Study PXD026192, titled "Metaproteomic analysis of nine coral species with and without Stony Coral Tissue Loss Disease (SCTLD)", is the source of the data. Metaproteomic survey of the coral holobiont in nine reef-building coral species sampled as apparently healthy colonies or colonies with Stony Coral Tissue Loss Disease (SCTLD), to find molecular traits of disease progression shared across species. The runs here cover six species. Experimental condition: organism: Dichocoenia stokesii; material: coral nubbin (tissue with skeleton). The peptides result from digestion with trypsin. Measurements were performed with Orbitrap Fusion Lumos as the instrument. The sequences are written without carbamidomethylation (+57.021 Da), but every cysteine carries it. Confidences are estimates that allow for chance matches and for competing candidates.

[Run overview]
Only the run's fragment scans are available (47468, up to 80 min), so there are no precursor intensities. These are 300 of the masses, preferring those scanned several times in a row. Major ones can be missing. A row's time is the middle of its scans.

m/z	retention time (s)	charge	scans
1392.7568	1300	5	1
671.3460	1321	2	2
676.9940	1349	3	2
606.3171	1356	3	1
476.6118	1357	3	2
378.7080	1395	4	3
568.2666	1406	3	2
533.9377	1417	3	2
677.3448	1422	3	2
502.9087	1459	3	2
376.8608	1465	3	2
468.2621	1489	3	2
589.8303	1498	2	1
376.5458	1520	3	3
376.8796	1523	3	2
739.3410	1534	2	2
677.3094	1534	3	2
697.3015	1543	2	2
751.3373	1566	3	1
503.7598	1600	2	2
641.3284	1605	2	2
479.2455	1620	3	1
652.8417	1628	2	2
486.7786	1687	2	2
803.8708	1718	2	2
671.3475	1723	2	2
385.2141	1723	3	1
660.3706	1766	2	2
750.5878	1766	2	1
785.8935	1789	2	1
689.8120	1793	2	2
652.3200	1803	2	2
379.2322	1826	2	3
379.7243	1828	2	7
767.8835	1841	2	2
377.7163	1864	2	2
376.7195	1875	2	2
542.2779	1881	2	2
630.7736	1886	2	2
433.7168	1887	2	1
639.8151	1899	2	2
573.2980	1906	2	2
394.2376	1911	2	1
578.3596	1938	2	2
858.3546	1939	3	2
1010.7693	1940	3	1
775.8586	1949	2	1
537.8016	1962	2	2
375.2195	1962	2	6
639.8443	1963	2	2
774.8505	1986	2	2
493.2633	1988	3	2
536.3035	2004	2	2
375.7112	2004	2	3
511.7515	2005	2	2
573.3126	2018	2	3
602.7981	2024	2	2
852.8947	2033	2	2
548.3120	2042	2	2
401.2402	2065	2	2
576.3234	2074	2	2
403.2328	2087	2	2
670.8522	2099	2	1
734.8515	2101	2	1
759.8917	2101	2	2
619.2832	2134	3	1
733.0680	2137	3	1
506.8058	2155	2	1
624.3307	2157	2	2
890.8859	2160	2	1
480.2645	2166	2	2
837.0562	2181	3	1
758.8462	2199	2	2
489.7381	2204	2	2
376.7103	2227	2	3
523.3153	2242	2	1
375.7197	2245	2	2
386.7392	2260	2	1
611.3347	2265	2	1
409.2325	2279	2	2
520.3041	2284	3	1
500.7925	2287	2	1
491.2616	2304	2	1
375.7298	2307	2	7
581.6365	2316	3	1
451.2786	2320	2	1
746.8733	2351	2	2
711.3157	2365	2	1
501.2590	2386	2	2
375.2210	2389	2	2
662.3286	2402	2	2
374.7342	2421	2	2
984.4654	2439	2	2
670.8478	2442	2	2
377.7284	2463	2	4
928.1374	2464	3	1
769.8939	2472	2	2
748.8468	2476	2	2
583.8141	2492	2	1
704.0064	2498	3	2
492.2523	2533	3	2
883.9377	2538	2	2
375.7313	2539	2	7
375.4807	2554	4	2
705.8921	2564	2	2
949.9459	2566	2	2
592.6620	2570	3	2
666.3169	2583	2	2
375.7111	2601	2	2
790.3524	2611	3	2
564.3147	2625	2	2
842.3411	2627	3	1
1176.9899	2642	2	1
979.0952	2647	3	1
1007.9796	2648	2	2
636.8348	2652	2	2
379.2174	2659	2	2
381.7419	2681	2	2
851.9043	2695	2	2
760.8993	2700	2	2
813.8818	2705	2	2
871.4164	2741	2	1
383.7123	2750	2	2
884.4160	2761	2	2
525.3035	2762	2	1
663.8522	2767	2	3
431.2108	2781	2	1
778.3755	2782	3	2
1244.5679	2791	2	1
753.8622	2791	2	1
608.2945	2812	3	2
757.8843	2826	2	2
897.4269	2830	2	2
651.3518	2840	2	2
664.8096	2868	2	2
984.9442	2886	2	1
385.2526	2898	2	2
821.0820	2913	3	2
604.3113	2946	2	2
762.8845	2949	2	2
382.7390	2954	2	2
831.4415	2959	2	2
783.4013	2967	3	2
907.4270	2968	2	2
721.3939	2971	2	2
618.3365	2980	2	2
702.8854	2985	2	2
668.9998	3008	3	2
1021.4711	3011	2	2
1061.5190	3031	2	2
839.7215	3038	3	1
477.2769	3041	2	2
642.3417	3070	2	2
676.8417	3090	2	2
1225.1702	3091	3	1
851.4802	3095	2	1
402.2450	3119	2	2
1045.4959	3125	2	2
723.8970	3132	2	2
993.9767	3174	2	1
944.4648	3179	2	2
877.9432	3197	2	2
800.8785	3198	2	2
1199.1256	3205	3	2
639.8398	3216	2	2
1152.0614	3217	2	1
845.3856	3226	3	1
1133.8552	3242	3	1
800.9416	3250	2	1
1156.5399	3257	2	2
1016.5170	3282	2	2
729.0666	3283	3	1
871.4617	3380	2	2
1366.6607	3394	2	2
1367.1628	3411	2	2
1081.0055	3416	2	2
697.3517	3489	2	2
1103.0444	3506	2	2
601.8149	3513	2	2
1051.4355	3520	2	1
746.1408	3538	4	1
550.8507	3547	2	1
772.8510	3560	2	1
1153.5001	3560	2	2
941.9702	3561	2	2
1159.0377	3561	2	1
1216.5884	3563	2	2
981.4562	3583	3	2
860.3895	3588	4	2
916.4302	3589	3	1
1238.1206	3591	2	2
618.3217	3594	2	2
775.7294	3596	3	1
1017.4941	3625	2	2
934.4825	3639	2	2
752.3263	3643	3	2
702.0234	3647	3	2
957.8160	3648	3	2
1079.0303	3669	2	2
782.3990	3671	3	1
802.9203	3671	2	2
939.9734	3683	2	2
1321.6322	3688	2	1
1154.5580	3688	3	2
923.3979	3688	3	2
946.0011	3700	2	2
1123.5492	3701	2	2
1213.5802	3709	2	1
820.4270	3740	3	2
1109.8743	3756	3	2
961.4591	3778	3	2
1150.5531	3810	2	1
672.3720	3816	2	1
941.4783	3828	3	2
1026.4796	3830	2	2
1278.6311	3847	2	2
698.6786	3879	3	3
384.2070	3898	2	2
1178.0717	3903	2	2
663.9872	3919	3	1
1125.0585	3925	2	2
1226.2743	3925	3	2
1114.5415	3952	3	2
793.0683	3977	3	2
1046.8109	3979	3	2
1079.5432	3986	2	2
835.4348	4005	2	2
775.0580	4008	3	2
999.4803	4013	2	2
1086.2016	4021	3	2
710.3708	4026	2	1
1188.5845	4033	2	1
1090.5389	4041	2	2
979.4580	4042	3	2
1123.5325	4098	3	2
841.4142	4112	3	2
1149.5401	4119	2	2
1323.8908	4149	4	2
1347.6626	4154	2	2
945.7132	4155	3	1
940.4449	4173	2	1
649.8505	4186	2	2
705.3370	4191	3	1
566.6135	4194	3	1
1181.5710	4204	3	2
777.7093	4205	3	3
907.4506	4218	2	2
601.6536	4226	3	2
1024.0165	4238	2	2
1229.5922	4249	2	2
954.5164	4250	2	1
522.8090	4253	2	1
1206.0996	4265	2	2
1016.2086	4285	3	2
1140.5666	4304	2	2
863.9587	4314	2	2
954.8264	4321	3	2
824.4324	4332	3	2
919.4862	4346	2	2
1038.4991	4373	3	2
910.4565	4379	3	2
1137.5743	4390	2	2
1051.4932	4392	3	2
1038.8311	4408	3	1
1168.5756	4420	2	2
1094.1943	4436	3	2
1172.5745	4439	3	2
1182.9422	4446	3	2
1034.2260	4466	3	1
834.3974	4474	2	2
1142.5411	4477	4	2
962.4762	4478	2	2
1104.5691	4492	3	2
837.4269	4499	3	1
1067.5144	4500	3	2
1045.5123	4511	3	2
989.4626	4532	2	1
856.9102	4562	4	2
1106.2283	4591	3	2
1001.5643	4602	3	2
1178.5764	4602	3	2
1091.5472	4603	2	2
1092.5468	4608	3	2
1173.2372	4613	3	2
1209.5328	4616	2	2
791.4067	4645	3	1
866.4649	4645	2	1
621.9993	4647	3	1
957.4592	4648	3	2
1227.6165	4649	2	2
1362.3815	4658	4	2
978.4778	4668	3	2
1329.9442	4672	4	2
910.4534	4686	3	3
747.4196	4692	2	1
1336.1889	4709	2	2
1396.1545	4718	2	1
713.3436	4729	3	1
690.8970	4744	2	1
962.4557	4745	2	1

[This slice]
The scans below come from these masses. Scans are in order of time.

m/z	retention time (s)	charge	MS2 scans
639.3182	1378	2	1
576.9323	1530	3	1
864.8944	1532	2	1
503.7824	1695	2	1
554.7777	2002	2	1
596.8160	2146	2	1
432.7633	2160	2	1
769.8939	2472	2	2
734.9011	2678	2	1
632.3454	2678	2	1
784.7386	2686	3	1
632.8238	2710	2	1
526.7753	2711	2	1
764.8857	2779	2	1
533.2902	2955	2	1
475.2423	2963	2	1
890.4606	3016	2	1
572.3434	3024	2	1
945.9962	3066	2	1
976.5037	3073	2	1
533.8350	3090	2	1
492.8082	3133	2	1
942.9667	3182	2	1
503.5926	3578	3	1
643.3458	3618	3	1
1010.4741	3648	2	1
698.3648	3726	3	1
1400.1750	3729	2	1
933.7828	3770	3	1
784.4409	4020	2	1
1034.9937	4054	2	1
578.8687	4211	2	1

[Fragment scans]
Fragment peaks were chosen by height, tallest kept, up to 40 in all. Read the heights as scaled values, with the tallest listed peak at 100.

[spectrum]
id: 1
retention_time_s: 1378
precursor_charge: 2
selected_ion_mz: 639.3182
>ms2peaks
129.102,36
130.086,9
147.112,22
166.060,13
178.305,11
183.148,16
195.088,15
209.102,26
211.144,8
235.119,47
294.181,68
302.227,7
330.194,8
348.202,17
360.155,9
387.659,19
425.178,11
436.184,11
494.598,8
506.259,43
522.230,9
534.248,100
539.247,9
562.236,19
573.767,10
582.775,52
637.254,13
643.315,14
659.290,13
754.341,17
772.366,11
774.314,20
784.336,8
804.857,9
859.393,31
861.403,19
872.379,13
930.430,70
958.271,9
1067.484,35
Assigned peaks: 147.112 = y1+ | 294.181 = y2+ | 506.259 = y4+ | 643.315 = y5+ | 859.393 = y7+ | 930.430 = y8+ | 1067.484 = y9+ | 534.248 = y9++ | 582.775 = y10++ | 211.144 = b2+ | 348.202 = b3+ | 772.366 = b7+ | 129.102 = y1-H2O+ | 130.086 = y1-NH3+ | 573.767 = y10-H2O++ | 330.194 = b3-H2O+ | 183.148 = a2+ | 209.102 = HA internal | 235.119 = PH internal | 360.155 = PDF internal | 425.178 = HASE internal | 522.230 = PHASE internal | 659.290 = PHASEH internal
Peptide call: IPHASEHPDFK
Certainty: 99%
Runners-up: none

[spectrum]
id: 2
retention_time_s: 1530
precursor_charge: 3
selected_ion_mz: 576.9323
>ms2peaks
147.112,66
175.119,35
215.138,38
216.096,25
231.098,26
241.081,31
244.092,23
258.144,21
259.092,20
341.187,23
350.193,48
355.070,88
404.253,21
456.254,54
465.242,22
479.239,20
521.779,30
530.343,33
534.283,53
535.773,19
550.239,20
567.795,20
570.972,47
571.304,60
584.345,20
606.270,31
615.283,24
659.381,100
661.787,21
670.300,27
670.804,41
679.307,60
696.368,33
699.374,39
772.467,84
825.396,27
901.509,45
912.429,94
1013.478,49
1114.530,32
Assigned peaks: 147.112 = y1+ | 404.253 = y3+ | 825.396 = y6+ | 912.429 = y7+ | 1013.478 = y8+ | 1114.530 = y9+ | 679.307 = y11++ | 259.092 = b2+ | 258.144 = y2-H2O+ | 606.270 = y10-NH3++ | 670.300 = y11-H2O++ | 241.081 = b2-H2O+ | 231.098 = a2+ | 670.804 = y11-H2O++ isotope
Peptide call: EELENTTSEYEKEK
Certainty: 99%
Runners-up: none

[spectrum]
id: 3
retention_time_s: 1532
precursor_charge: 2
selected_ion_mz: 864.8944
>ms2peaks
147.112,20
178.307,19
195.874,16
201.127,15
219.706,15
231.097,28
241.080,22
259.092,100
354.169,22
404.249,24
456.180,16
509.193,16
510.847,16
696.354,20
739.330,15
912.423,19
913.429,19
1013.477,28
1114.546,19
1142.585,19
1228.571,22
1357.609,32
The same neutral mass as scan 2, in a different charge state and at about the same time. Recurring here: that scan's b2+, y1+, y3+, y7+ and y8+.
Assigned peaks: 147.112 = y1+ | 404.249 = y3+ | 696.354 = y5+ | 912.423 = y7+ | 1013.477 = y8+ | 1228.571 = y10+ | 1357.609 = y11+ | 259.092 = b2+ | 241.080 = b2-H2O+ | 354.169 = b3-H2O+ | 231.097 = a2+ | 913.429 = y7+ isotope
Peptide call: EELENTTSEYEKEK
Certainty: 99%
Runners-up: none

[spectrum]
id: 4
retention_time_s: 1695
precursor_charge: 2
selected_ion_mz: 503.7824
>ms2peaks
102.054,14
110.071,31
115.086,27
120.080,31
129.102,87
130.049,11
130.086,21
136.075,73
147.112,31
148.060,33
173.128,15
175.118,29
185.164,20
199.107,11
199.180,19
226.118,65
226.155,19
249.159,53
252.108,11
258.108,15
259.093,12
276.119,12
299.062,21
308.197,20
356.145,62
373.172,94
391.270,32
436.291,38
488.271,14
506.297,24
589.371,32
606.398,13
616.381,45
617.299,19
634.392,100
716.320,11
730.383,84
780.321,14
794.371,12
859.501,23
Assigned peaks: 148.060 = y1+ | 276.119 = y2+ | 373.172 = y3+ | 226.155 = b2+ | 436.291 = b4+ | 634.392 = b6+ | 859.501 = b8+ | 130.049 = y1-H2O+ | 258.108 = y2-H2O+ | 259.093 = y2-NH3+ | 356.145 = y3-NH3+ | 616.381 = b6-H2O+ | 606.398 = a6+ | 308.197 = PPL internal | 506.297 = PPLPT internal | 102.054 = immonium E
Peptide call: KPPLPTPQE
Certainty: 99%
Runners-up: none

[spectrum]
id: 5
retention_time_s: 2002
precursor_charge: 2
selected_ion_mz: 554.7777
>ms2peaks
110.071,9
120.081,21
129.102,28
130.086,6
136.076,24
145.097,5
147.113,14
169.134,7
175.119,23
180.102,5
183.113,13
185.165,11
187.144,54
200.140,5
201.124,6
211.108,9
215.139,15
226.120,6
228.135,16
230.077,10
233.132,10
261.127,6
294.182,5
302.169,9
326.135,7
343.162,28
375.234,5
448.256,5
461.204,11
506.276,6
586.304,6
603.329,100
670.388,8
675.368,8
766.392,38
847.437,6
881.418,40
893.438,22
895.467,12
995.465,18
Assigned peaks: 175.119 = y1+ | 375.234 = y3+ | 766.392 = y6+ | 881.418 = y7+ | 995.465 = y8+ | 228.135 = b2+ | 343.162 = b3+ | 211.108 = b2-NH3+ | 326.135 = b3-NH3+ | 200.140 = a2+ | 120.081 = immonium F
Peptide call: LNDFPM[Oxidation]TVR
Certainty: 85%
Runners-up: none

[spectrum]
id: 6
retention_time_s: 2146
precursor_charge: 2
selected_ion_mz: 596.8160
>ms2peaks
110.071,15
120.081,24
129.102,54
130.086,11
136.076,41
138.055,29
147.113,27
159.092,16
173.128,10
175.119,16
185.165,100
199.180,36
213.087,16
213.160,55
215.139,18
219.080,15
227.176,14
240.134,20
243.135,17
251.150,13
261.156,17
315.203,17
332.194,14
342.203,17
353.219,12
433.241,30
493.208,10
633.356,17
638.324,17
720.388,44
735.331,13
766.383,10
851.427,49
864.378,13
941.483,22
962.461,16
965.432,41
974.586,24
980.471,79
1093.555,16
Assigned peaks: 147.113 = y1+ | 261.156 = y2+ | 332.194 = y3+ | 433.241 = y4+ | 633.356 = y6+ | 851.427 = y8+ | 980.471 = y9+ | 1093.555 = y10+ | 213.160 = b2+ | 342.203 = b3+ | 129.102 = y1-H2O+ | 130.086 = y1-NH3+ | 962.461 = y9-H2O+ | 185.165 = a2+ | 215.139 = IT internal | 219.080 = M[Oxidation]A internal | 243.135 = LE internal
Peptide call: VLEM[Oxidation]ASITANK
Certainty: 99%
Runners-up: none

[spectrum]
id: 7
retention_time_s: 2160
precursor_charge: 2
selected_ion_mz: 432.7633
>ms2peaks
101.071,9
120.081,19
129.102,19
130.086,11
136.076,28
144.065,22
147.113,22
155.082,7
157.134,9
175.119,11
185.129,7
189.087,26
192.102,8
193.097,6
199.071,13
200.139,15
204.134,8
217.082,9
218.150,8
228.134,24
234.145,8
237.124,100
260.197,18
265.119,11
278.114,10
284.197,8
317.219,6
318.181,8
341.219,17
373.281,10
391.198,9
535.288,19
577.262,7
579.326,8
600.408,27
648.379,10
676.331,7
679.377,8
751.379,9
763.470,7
Assigned peaks: 147.113 = y1+ | 260.197 = y2+ | 373.281 = y3+ | 600.408 = y5+ | 763.470 = y6+ | 265.119 = b2+ | 129.102 = y1-H2O+ | 130.086 = y1-NH3+ | 237.124 = a2+ | 341.219 = NII internal | 391.198 = YNI internal | 136.076 = immonium Y
Peptide call: TYNIILK
Certainty: 65%
Runners-up: TYNLILK [35%]
These differ only by I and L, which have the same mass.

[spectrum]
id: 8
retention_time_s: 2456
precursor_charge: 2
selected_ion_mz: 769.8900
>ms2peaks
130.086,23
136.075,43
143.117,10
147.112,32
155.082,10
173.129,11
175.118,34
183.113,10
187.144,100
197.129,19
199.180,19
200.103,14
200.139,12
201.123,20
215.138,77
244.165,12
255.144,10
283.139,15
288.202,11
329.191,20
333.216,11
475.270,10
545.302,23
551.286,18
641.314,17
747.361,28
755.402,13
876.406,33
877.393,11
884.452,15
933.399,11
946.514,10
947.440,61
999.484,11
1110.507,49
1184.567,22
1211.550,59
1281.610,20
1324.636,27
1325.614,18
Assigned peaks: 175.118 = y1+ | 288.202 = y2+ | 545.302 = y4+ | 747.361 = y6+ | 876.406 = y7+ | 947.440 = y8+ | 1110.507 = y9+ | 1211.550 = y10+ | 1324.636 = y11+ | 215.138 = b2+ | 197.129 = b2-H2O+ | 187.144 = a2+ | 136.075 = immonium Y
Peptide call: TIITYAESDQELR
Certainty: 99%
Runners-up: none

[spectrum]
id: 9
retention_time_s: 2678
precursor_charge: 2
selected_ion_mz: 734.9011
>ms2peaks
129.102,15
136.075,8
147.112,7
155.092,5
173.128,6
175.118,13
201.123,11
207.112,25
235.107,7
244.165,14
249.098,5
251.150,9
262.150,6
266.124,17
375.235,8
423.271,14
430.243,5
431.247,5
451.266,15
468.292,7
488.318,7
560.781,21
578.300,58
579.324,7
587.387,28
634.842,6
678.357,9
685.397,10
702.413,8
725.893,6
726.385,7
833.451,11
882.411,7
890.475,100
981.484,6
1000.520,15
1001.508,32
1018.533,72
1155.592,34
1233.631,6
Assigned peaks: 175.118 = y1+ | 262.150 = y2+ | 375.235 = y3+ | 488.318 = y4+ | 587.387 = y5+ | 702.413 = y6+ | 833.451 = y7+ | 890.475 = y8+ | 1018.533 = y9+ | 1155.592 = y10+ | 578.300 = y10++ | 634.842 = y11++ | 678.357 = y12++ | 201.123 = b2+ | 451.266 = b4+ | 579.324 = b5+ | 882.411 = b8+ | 981.484 = b9+ | 1000.520 = y9-H2O+ | 1001.508 = y9-NH3+ | 173.128 = a2+ | 423.271 = a4+ | 725.893 = parent-H2O++ | 726.385 = parent-NH3++ | 251.150 = IH internal | 266.124 = HQ internal
Peptide call: LSIHQGMDVILSR
Certainty: 99%
Runners-up: none

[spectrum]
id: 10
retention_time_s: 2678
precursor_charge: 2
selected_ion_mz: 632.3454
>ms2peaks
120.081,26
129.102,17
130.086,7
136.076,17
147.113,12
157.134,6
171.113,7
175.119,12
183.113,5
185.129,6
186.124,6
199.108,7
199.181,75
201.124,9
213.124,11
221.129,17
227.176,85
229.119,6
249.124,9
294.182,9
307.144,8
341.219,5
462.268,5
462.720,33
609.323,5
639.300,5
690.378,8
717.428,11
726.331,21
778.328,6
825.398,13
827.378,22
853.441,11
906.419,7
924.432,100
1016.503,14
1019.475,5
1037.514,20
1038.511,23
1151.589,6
Assigned peaks: no ion series assigned
Peptide call: no peptide assigned

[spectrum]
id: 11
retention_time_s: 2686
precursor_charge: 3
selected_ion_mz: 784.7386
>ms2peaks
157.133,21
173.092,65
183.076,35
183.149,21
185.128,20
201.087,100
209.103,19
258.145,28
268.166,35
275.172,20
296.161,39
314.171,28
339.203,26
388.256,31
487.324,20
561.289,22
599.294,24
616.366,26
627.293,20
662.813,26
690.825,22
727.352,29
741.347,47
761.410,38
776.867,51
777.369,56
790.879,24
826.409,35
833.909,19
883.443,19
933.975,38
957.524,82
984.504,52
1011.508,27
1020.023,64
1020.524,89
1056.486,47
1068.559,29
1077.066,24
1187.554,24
Assigned peaks: 275.172 = y2+ | 388.256 = y3+ | 487.324 = y4+ | 616.366 = y5+ | 933.975 = y16++ | 984.504 = y17++ | 1020.023 = y18++ | 201.087 = b2+ | 314.171 = b3+ | 258.145 = y2-NH3+ | 1011.508 = y18-NH3++ | 183.076 = b2-H2O+ | 296.161 = b3-H2O+ | 173.092 = a2+ | 157.133 = AI-CO internal | 185.128 = AI internal | 1020.524 = y18++ isotope
Peptide call: EAIATSEEVGRDLEHVEVLQK
Certainty: 90%
Runners-up: none

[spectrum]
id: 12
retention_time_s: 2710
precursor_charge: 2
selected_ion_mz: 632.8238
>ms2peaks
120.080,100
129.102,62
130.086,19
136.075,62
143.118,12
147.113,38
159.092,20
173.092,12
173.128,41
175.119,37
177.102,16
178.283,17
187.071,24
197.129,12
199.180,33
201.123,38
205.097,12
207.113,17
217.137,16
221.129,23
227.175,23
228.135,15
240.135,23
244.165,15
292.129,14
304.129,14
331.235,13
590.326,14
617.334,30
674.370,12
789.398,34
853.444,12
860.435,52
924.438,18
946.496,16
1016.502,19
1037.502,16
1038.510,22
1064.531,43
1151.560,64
Assigned peaks: 147.113 = y1+ | 331.235 = y3+ | 674.370 = y6+ | 789.398 = y7+ | 860.435 = y8+ | 1064.531 = y10+ | 1151.560 = y11+ | 201.123 = b2+ | 129.102 = y1-H2O+ | 130.086 = y1-NH3+ | 240.135 = b3-H2O+ | 173.128 = a2+ | 177.102 = GF-CO internal | 187.071 = AD internal | 205.097 = GF internal | 292.129 = SGF internal | 120.080 = immonium F
Peptide call: ISGFADDVEALK
Certainty: 99%
Runners-up: none

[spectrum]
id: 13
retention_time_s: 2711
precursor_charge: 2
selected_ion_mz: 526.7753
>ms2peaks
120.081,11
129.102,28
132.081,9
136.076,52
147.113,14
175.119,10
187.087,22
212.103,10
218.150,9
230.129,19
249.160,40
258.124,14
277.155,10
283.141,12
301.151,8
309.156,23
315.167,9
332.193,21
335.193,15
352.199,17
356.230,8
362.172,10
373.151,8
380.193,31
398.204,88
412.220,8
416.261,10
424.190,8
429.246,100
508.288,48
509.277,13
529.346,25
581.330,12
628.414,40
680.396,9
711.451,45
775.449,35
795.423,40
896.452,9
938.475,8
Assigned peaks: 147.113 = y1+ | 896.452 = y8+ | 424.190 = y3-NH3+ | 129.102 = a2+ | 136.076 = immonium Y
Peptide call: GVAGVLDYMK
Certainty: 45%
Runners-up: none

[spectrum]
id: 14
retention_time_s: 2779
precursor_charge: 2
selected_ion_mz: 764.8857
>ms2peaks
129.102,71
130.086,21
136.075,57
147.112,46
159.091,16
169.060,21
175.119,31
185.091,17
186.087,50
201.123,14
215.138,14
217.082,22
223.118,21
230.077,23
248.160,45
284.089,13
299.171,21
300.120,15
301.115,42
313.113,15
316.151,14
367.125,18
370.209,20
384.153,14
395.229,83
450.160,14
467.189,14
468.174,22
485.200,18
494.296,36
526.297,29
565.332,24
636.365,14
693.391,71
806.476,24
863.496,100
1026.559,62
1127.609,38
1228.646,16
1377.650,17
Assigned peaks: 147.112 = y1+ | 248.160 = y2+ | 395.229 = y3+ | 494.296 = y4+ | 693.391 = y7+ | 806.476 = y8+ | 863.496 = y9+ | 1026.559 = y10+ | 1127.609 = y11+ | 1228.646 = y12+ | 186.087 = b2+ | 301.115 = b3+ | 129.102 = y1-H2O+ | 130.086 = y1-NH3+ | 169.060 = b2-NH3+ | 284.089 = b3-NH3+ | 384.153 = b4-H2O+ | 485.200 = b5-H2O+ | 217.082 = N[Deamidated]T internal | 230.077 = NN[Deamidated] internal | 299.171 = AAGV internal | 136.075 = immonium Y
Peptide call: ANN[Deamidated]TTYGLAAGVFTK
Certainty: 95%
Runners-up: none

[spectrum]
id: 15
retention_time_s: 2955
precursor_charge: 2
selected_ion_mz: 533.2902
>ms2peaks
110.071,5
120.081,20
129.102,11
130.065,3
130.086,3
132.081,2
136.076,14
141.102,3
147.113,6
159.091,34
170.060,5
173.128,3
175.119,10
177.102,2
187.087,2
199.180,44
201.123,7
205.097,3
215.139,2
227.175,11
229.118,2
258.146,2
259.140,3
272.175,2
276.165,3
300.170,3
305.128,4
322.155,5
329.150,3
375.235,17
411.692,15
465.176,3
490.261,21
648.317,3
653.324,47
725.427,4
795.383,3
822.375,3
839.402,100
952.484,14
Assigned peaks: 175.119 = y1+ | 276.165 = y2+ | 375.235 = y3+ | 490.261 = y4+ | 653.324 = y5+ | 839.402 = y6+ | 952.484 = y7+ | 227.175 = b2+ | 259.140 = y2-NH3+ | 822.375 = y6-NH3+ | 411.692 = y6-NH3++ | 199.180 = a2+ | 173.128 = VT-CO internal | 201.123 = VT internal | 272.175 = LW-CO internal | 300.170 = LW internal | 465.176 = WYD internal | 136.076 = immonium Y | 159.091 = immonium W
Peptide call: LLWYDVTR
Certainty: 99%
Runners-up: none

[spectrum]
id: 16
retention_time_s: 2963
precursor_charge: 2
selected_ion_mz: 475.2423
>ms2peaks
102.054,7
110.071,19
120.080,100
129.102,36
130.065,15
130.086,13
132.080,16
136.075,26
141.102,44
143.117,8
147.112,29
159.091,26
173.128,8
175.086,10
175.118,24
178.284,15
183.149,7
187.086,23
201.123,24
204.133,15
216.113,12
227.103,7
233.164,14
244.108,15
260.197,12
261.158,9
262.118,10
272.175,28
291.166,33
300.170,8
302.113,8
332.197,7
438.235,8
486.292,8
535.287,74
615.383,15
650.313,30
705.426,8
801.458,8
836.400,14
Assigned peaks: 147.112 = y1+ | 204.133 = y2+ | 291.166 = y3+ | 438.235 = y4+ | 535.287 = y5+ | 650.313 = y6+ | 836.400 = y7+ | 300.170 = b2+ | 129.102 = y1-H2O+ | 130.086 = y1-NH3+ | 272.175 = a2+ | 302.113 = WD internal | 120.080 = immonium F | 159.091 = immonium W
Peptide call: LWDPFSGK
Certainty: 99%
Runners-up: none

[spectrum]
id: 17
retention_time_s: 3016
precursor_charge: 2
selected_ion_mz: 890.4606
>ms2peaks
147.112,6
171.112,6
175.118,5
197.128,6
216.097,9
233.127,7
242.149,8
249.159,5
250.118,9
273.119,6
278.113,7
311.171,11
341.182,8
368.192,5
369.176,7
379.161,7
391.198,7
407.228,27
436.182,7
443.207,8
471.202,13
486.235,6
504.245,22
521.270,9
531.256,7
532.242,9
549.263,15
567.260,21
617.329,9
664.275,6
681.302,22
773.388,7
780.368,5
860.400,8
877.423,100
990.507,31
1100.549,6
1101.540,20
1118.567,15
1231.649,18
Assigned peaks: 147.112 = y1+ | 407.228 = y3+ | 567.260 = y4+ | 681.302 = y5+ | 780.368 = y6+ | 877.423 = y7+ | 990.507 = y8+ | 1118.567 = y9+ | 1231.649 = y10+ | 171.112 = b2+ | 549.263 = b5+ | 664.275 = y5-NH3+ | 860.400 = y7-NH3+ | 1101.540 = y9-NH3+ | 368.192 = b4-H2O+ | 369.176 = b4-NH3+ | 531.256 = b5-H2O+ | 532.242 = b5-NH3+ | 773.388 = b7-NH3+ | 521.270 = a5+ | 197.128 = PV internal | 216.097 = TN internal | 242.149 = LQ internal | 250.118 = NY-CO internal | 273.119 = GTN internal | 278.113 = NY internal | 311.171 = PVN internal | 379.161 = TNY internal | 391.198 = NYL internal | 436.182 = GTNY internal | 471.202 = PVNC internal
Peptide call: LGTNYLQLPVNCPYK
Certainty: 99%
Runners-up: none

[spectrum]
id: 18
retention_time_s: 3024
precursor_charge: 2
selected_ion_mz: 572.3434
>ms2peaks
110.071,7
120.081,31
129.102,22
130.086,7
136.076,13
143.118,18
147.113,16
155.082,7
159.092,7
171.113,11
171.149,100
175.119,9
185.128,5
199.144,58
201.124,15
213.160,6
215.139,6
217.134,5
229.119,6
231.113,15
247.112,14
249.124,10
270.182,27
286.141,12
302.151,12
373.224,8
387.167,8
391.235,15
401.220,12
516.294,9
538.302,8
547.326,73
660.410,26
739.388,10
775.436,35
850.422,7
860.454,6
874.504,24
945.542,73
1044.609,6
Assigned peaks: 147.113 = y1+ | 547.326 = y5+ | 660.410 = y6+ | 775.436 = y7+ | 874.504 = y8+ | 945.542 = y9+ | 1044.609 = y10+ | 199.144 = b2+ | 270.182 = b3+ | 129.102 = y1-H2O+ | 130.086 = y1-NH3+ | 171.149 = a2+ | 143.118 = VA-CO internal | 155.082 = PG internal | 171.113 = VA internal | 201.124 = DL-CO internal | 229.119 = DL internal | 286.141 = AVD internal | 302.151 = PGF internal | 401.220 = PGFV internal | 120.081 = immonium F
Peptide call: VVAVDLPGFVK
Certainty: 99%
Runners-up: none

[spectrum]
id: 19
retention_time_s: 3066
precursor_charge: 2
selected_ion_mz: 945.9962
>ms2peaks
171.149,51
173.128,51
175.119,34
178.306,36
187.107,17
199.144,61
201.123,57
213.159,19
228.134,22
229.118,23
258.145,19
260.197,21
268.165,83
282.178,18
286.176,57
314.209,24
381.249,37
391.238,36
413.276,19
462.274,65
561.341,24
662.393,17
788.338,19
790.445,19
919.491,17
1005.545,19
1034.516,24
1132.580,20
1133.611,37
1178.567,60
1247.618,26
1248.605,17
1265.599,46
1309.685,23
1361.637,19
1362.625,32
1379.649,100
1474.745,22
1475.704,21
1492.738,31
Assigned peaks: 260.197 = y2+ | 391.238 = y3+ | 462.274 = y4+ | 561.341 = y5+ | 662.393 = y6+ | 790.445 = y7+ | 919.491 = y8+ | 1034.516 = y9+ | 1178.567 = y11+ | 1265.599 = y12+ | 1379.649 = y13+ | 1492.738 = y14+ | 199.144 = b2+ | 286.176 = b3+ | 1361.637 = y13-H2O+ | 1362.625 = y13-NH3+ | 1475.704 = y14-NH3+ | 268.165 = b3-H2O+ | 381.249 = b4-H2O+ | 171.149 = a2+ | 173.128 = SL-CO internal | 187.107 = VS internal | 201.123 = SL internal | 228.134 = LN internal | 314.209 = SLL internal | 413.276 = VSLL internal
Peptide call: VVSLLNSGSDEQTVAMLK
Certainty: 99%
Runners-up: none

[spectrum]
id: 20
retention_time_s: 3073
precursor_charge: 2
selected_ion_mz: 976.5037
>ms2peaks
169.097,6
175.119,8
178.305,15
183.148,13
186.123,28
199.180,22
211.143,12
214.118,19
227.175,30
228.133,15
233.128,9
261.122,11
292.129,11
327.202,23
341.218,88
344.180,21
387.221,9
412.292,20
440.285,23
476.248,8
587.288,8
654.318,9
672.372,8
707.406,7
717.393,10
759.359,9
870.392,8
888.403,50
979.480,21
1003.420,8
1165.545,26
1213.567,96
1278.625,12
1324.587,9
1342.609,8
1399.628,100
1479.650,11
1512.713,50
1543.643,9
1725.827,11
Assigned peaks: 759.359 = y7+ | 888.403 = y8+ | 1213.567 = y11+ | 1342.609 = y12+ | 1399.628 = y13+ | 1512.713 = y14+ | 1725.827 = y16+ | 227.175 = b2+ | 341.218 = b3+ | 440.285 = b4+ | 870.392 = y8-H2O+ | 1324.587 = y12-H2O+ | 199.180 = a2+ | 412.292 = a4+ | 183.148 = PI-CO internal | 186.123 = NV-CO internal | 211.143 = PI internal | 214.118 = NV internal | 228.133 = IN internal | 327.202 = INV internal
Peptide call: IINVIGEPIDERGPVDTD
Certainty: 99%
Runners-up: none

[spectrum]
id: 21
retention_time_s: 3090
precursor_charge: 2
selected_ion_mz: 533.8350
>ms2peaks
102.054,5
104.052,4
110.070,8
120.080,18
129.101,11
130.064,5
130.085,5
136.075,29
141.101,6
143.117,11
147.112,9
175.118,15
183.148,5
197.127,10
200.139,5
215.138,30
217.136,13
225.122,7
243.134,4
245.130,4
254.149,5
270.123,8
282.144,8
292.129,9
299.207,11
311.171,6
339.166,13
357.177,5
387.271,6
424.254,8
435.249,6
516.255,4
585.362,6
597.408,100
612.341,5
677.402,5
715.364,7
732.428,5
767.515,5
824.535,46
Assigned peaks: 175.118 = y1+ | 387.271 = y3+ | 597.408 = y5+ | 299.207 = y5++ | 767.515 = y7+ | 824.535 = y8+ | 243.134 = b2+ | 357.177 = b4+ | 225.122 = b2-H2O+ | 282.144 = b3-H2O+ | 339.166 = b4-H2O+ | 102.054 = a1+ | 215.138 = a2+
Peptide call: ELGGIPILVR
Certainty: 99%
Runners-up: none

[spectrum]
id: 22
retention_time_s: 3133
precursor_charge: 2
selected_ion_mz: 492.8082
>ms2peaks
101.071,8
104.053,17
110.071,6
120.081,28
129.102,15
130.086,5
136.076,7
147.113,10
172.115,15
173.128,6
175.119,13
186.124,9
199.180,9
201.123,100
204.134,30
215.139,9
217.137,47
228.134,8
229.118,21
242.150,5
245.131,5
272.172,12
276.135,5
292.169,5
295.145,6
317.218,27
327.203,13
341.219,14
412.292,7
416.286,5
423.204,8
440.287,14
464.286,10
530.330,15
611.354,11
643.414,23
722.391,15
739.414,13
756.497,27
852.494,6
Assigned peaks: 147.113 = y1+ | 204.134 = y2+ | 317.218 = y3+ | 416.286 = y4+ | 530.330 = y5+ | 643.414 = y6+ | 756.497 = y7+ | 229.118 = b2+ | 129.102 = y1-H2O+ | 130.086 = y1-NH3+ | 186.124 = y2-H2O+ | 201.123 = a2+ | 228.134 = LN internal | 327.203 = LNV internal | 341.219 = ILN internal | 440.287 = ILNV internal
Peptide call: DIILNVIGK
Certainty: 99%
Runners-up: none

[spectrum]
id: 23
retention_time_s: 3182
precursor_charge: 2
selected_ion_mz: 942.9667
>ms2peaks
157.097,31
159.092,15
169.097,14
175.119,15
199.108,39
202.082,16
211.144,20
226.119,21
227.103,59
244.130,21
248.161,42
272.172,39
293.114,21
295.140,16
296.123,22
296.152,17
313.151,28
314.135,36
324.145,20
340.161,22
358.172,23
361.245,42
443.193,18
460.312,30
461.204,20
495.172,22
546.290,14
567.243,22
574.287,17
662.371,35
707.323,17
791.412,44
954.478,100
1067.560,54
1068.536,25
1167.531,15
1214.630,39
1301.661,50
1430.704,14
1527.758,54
Assigned peaks: 248.161 = y2+ | 361.245 = y3+ | 460.312 = y4+ | 662.371 = y6+ | 791.412 = y7+ | 954.478 = y8+ | 1067.560 = y9+ | 1214.630 = y10+ | 1301.661 = y11+ | 1430.704 = y12+ | 1527.758 = y13+ | 157.097 = b2+ | 244.130 = b3+ | 358.172 = b4+ | 226.119 = b3-H2O+ | 340.161 = b4-H2O+ | 567.243 = b6-NH3+ | 199.108 = PE-CO internal | 202.082 = SN internal | 227.103 = PE internal | 293.114 = YE internal | 296.123 = PES-H2O internal | 314.135 = PES internal | 461.204 = PESF internal | 495.172 = YESD internal | 574.287 = PESFI internal
Peptide call: VGSNPESFIYESDVLTK
Certainty: 99%
Runners-up: none

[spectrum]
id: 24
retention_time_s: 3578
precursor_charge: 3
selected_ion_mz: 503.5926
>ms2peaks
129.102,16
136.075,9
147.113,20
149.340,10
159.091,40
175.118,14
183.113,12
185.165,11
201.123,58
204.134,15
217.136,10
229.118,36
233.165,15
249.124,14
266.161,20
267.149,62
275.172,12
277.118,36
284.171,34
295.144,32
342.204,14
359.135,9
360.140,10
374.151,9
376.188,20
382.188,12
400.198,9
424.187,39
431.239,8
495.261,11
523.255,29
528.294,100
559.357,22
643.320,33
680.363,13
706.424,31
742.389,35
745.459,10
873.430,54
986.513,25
Assigned peaks: 147.113 = y1+ | 284.171 = y2+ | 431.239 = y3+ | 528.294 = y4+ | 643.320 = y5+ | 742.389 = y6+ | 873.430 = y7+ | 986.513 = y8+ | 295.144 = b2+ | 424.187 = b3+ | 523.255 = b4+ | 129.102 = y1-H2O+ | 266.161 = y2-H2O+ | 267.149 = a2+ | 495.261 = a4+ | 201.123 = EV-CO internal | 229.118 = EV internal | 249.124 = FE-CO internal | 277.118 = FE internal | 342.204 = EVI internal | 376.188 = FEV internal | 382.188 = PFH internal
Peptide call: FFEVIMVDPFHK
Certainty: 99%
Runners-up: none

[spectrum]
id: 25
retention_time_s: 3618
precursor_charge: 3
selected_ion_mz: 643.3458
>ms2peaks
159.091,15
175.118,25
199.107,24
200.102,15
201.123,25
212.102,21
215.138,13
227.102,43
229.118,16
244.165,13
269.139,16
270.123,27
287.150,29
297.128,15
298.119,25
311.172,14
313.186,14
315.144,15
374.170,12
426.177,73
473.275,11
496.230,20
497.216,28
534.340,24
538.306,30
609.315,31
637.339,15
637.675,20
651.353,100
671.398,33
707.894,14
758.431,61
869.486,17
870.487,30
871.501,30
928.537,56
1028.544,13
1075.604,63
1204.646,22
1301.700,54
Assigned peaks: 534.340 = y4+ | 671.398 = y5+ | 758.431 = y6+ | 928.537 = y8+ | 1075.604 = y9+ | 538.306 = y9++ | 1204.646 = y10+ | 1301.700 = y11+ | 651.353 = y11++ | 707.894 = y12++ | 315.144 = b2+ | 298.119 = b2-NH3+ | 426.177 = b3-NH3+ | 496.230 = b4-H2O+ | 497.216 = b4-NH3+ | 609.315 = b5-H2O+ | 287.150 = a2+ | 637.339 = parent-H2O+++ | 637.675 = parent-NH3+++ | 199.107 = PE-CO internal | 200.102 = QA internal | 201.123 = LS internal | 227.102 = PE internal | 313.186 = QAL internal | 374.170 = PEF internal | 159.091 = immonium W
Peptide call: QWQALPEFGLSHFVVR[Methyl]
Certainty: 30%
Runners-up: none

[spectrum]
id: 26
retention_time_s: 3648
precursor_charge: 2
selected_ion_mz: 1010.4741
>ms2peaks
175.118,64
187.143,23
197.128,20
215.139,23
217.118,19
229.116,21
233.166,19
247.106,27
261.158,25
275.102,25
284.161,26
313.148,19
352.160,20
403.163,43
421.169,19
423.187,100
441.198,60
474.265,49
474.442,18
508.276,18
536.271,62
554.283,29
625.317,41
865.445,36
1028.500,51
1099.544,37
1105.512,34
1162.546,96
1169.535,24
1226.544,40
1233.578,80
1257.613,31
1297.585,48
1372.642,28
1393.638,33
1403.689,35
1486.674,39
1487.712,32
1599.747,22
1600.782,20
Assigned peaks: 175.118 = y1+ | 474.265 = y4+ | 865.445 = y7+ | 1028.500 = y8+ | 1099.544 = y9+ | 1257.613 = y11+ | 1372.642 = y12+ | 1486.674 = y13+ | 1599.747 = y14+ | 421.169 = b3+ | 275.102 = b2-H2O+ | 403.163 = b3-H2O+
Peptide call: EYQLNDSAAYYLN[Deamidated]ALDR
Certainty: 98%
Runners-up: none

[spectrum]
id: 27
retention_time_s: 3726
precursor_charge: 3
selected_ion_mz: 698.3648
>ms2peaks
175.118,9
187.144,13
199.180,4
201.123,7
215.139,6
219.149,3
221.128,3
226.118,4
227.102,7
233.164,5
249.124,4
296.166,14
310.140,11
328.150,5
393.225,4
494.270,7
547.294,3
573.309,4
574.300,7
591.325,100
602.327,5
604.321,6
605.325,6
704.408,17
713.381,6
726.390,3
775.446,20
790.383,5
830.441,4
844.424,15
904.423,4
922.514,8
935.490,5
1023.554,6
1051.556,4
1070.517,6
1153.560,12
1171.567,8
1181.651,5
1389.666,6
Assigned peaks: 175.118 = y1+ | 393.225 = y3+ | 494.270 = y4+ | 591.325 = y5+ | 296.166 = y5++ | 704.408 = y6+ | 775.446 = y7+ | 922.514 = y8+ | 713.381 = b6+ | 1171.567 = b10+ | 1389.666 = b12+ | 573.309 = y5-H2O+ | 574.300 = y5-NH3+ | 226.118 = b2-H2O+ | 227.102 = b2-NH3+ | 1153.560 = b10-H2O+
Peptide call: DKLLQDM[Oxidation]PDVFAIPTAFR
Certainty: 80%
Runners-up: DKLLQDMP[Oxidation]DVFAIPTAFR [5%]
The site of the modification is ambiguous.

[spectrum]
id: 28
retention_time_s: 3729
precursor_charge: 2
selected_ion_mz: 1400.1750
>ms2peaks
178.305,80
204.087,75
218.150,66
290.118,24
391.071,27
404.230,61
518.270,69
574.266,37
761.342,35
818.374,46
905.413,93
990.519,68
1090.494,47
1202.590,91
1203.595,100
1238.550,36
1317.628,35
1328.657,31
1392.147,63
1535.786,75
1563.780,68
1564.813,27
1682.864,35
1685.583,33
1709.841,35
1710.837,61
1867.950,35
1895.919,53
Assigned peaks: 218.150 = y2+ | 404.230 = y3+ | 518.270 = y4+ | 818.374 = y8+ | 905.413 = y9+ | 1090.494 = y11+ | 574.266 = b6+ | 990.519 = b9+ | 1202.590 = b11+ | 1709.841 = b15+ | 1203.595 = b11+ isotope | 1710.837 = b15+ isotope
Peptide call: SGPFGQLFRPDNFVFGQSGAGN[Deamidated]NWAK
Certainty: 40%
Runners-up: SGPFGQLFRPDN[Deamidated]FVFGQSGAGNNWAK [20%]; SGPFGQIFRPDN[Deamidated]FVFGQSGAGNNWAK [20%]; SGPFGQLFRPDNFVFGQSGAGNN[Deamidated]WAK [10%]

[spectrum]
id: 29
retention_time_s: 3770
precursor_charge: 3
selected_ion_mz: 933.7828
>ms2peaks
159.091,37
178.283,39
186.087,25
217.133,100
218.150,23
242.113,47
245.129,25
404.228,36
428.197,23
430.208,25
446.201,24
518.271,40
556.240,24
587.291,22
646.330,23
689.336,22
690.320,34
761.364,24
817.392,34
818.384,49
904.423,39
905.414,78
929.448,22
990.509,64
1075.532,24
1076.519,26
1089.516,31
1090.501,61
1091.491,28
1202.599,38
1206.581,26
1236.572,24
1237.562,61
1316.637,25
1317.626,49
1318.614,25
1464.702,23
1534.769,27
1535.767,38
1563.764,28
Assigned peaks: 218.150 = y2+ | 404.228 = y3+ | 518.271 = y4+ | 689.336 = y6+ | 817.392 = y8+ | 904.423 = y9+ | 1089.516 = y11+ | 1236.572 = y12+ | 905.414 = y17++ | 242.113 = b3+ | 446.201 = b5+ | 990.509 = b9+ | 1202.599 = b11+ | 1317.626 = b12+ | 1464.702 = b13+ | 1563.764 = b14+ | 1318.614 = y13-NH3+ | 428.197 = b5-H2O+ | 556.240 = b6-H2O+ | 1535.767 = a14+ | 186.087 = GQ internal | 217.133 = PF-CO internal | 245.129 = PF internal | 430.208 = PFGQ internal | 159.091 = immonium W
Peptide call: SGPFGQLFRPDN[Deamidated]FVFGQSGAGNNWAK
Certainty: 45%
Runners-up: SGPFGQIFRPDN[Deamidated]FVFGQSGAGNNWAK [45%]; SGPFGQLFRPDNFVFGQSGAGN[Deamidated]NWAK [5%]

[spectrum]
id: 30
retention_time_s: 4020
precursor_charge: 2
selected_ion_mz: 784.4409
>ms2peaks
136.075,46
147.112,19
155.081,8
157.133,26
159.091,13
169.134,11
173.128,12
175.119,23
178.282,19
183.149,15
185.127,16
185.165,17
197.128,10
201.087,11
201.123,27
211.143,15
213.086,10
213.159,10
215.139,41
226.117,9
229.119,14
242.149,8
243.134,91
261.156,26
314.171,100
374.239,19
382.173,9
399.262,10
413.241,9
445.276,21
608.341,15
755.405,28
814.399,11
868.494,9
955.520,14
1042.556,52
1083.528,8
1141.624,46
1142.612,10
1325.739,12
Assigned peaks: 147.112 = y1+ | 261.156 = y2+ | 374.239 = y3+ | 445.276 = y4+ | 608.341 = y5+ | 755.405 = y6+ | 868.494 = y7+ | 955.520 = y8+ | 1042.556 = y9+ | 1141.624 = y10+ | 1325.739 = y12+ | 243.134 = b2+ | 314.171 = b3+ | 215.139 = a2+ | 157.133 = AI-CO internal | 173.128 = SI-CO internal | 185.127 = AI internal | 185.165 = IV-CO internal | 201.087 = EA internal | 201.123 = SI internal | 213.159 = IV internal | 382.173 = FYA internal | 413.241 = EAIV internal | 136.075 = immonium Y
Peptide call: LEAIVSSIFYALNK
Certainty: 99%
Runners-up: none

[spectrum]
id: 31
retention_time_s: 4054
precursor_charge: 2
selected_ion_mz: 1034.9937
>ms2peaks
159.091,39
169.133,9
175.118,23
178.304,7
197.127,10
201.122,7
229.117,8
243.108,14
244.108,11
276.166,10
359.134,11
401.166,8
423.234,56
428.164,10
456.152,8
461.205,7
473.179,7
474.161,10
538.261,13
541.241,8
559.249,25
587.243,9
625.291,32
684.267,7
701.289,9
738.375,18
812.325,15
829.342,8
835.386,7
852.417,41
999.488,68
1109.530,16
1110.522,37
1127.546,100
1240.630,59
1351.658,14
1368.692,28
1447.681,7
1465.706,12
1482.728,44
Assigned peaks: 175.118 = y1+ | 276.166 = y2+ | 423.234 = y3+ | 538.261 = y4+ | 625.291 = y5+ | 738.375 = y6+ | 852.417 = y7+ | 999.488 = y8+ | 1127.546 = y9+ | 1240.630 = y10+ | 1368.692 = y11+ | 1482.728 = y12+ | 229.117 = b2+ | 401.166 = b4+ | 587.243 = b5+ | 701.289 = b6+ | 829.342 = b7+ | 835.386 = y7-NH3+ | 1109.530 = y9-H2O+ | 1110.522 = y9-NH3+ | 1351.658 = y11-NH3+ | 1465.706 = y12-NH3+ | 684.267 = b6-NH3+ | 812.325 = b7-NH3+ | 201.122 = a2+ | 559.249 = a5+ | 243.108 = NQ internal | 244.108 = GW internal | 359.134 = DGW internal | 473.179 = DGWN internal | 474.161 = DDGW internal | 159.091 = immonium W
Peptide call: LDDGWNQIQFNLSDFTR
Certainty: 99%
Runners-up: none

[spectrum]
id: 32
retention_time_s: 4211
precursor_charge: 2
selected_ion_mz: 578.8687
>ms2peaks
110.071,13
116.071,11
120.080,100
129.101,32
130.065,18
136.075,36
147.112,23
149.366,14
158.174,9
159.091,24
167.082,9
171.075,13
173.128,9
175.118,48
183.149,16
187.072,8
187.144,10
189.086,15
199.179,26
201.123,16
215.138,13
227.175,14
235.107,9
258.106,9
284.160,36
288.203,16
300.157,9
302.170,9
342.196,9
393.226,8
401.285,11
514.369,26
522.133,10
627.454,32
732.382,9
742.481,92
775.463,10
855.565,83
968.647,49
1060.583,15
Assigned peaks: 175.118 = y1+ | 288.203 = y2+ | 401.285 = y3+ | 514.369 = y4+ | 627.454 = y5+ | 742.481 = y6+ | 855.565 = y7+ | 968.647 = y8+ | 189.086 = b2+ | 302.170 = b3+ | 171.075 = b2-H2O+ | 284.160 = b3-H2O+ | 187.144 = TL-CO internal | 199.179 = LL-CO internal | 215.138 = TL internal | 227.175 = LL internal
Peptide call: STLLDILLLR
Certainty: 99%
Runners-up: none

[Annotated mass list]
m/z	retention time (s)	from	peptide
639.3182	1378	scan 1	IPHASEHPDFK
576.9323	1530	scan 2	EELENTTSEYEKEK
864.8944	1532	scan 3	EELENTTSEYEKEK
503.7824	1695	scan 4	KPPLPTPQE
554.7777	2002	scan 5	LNDFPM[Oxidation]TVR
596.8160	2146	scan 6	VLEM[Oxidation]ASITANK
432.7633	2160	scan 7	TYNIILK (I or L uncertain)
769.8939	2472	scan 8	TIITYAESDQELR
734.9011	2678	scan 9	LSIHQGMDVILSR
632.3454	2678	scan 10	unlabelled
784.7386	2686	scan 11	EAIATSEEVGRDLEHVEVLQK
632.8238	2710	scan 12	ISGFADDVEALK
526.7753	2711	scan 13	GVAGVLDYMK (only a guess)
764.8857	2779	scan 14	ANN[Deamidated]TTYGLAAGVFTK
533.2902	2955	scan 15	LLWYDVTR
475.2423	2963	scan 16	LWDPFSGK
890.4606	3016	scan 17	LGTNYLQLPVNCPYK
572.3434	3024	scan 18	VVAVDLPGFVK
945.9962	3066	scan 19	VVSLLNSGSDEQTVAMLK
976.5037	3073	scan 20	IINVIGEPIDERGPVDTD
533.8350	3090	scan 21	ELGGIPILVR
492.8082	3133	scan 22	DIILNVIGK
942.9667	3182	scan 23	VGSNPESFIYESDVLTK
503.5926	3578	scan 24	FFEVIMVDPFHK
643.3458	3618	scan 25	QWQALPEFGLSHFVVR[Methyl] (only a guess)
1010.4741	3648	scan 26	EYQLNDSAAYYLN[Deamidated]ALDR
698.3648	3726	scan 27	DKLLQDM[Oxidation]PDVFAIPTAFR (site uncertain)
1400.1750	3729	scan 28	SGPFGQLFRPDNFVFGQSGAGN[Deamidated]NWAK (site uncertain)
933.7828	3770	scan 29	SGPFGQLFRPDN[Deamidated]FVFGQSGAGNNWAK (site uncertain)
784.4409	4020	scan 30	LEAIVSSIFYALNK
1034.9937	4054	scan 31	LDDGWNQIQFNLSDFTR
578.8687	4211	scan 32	STLLDILLLR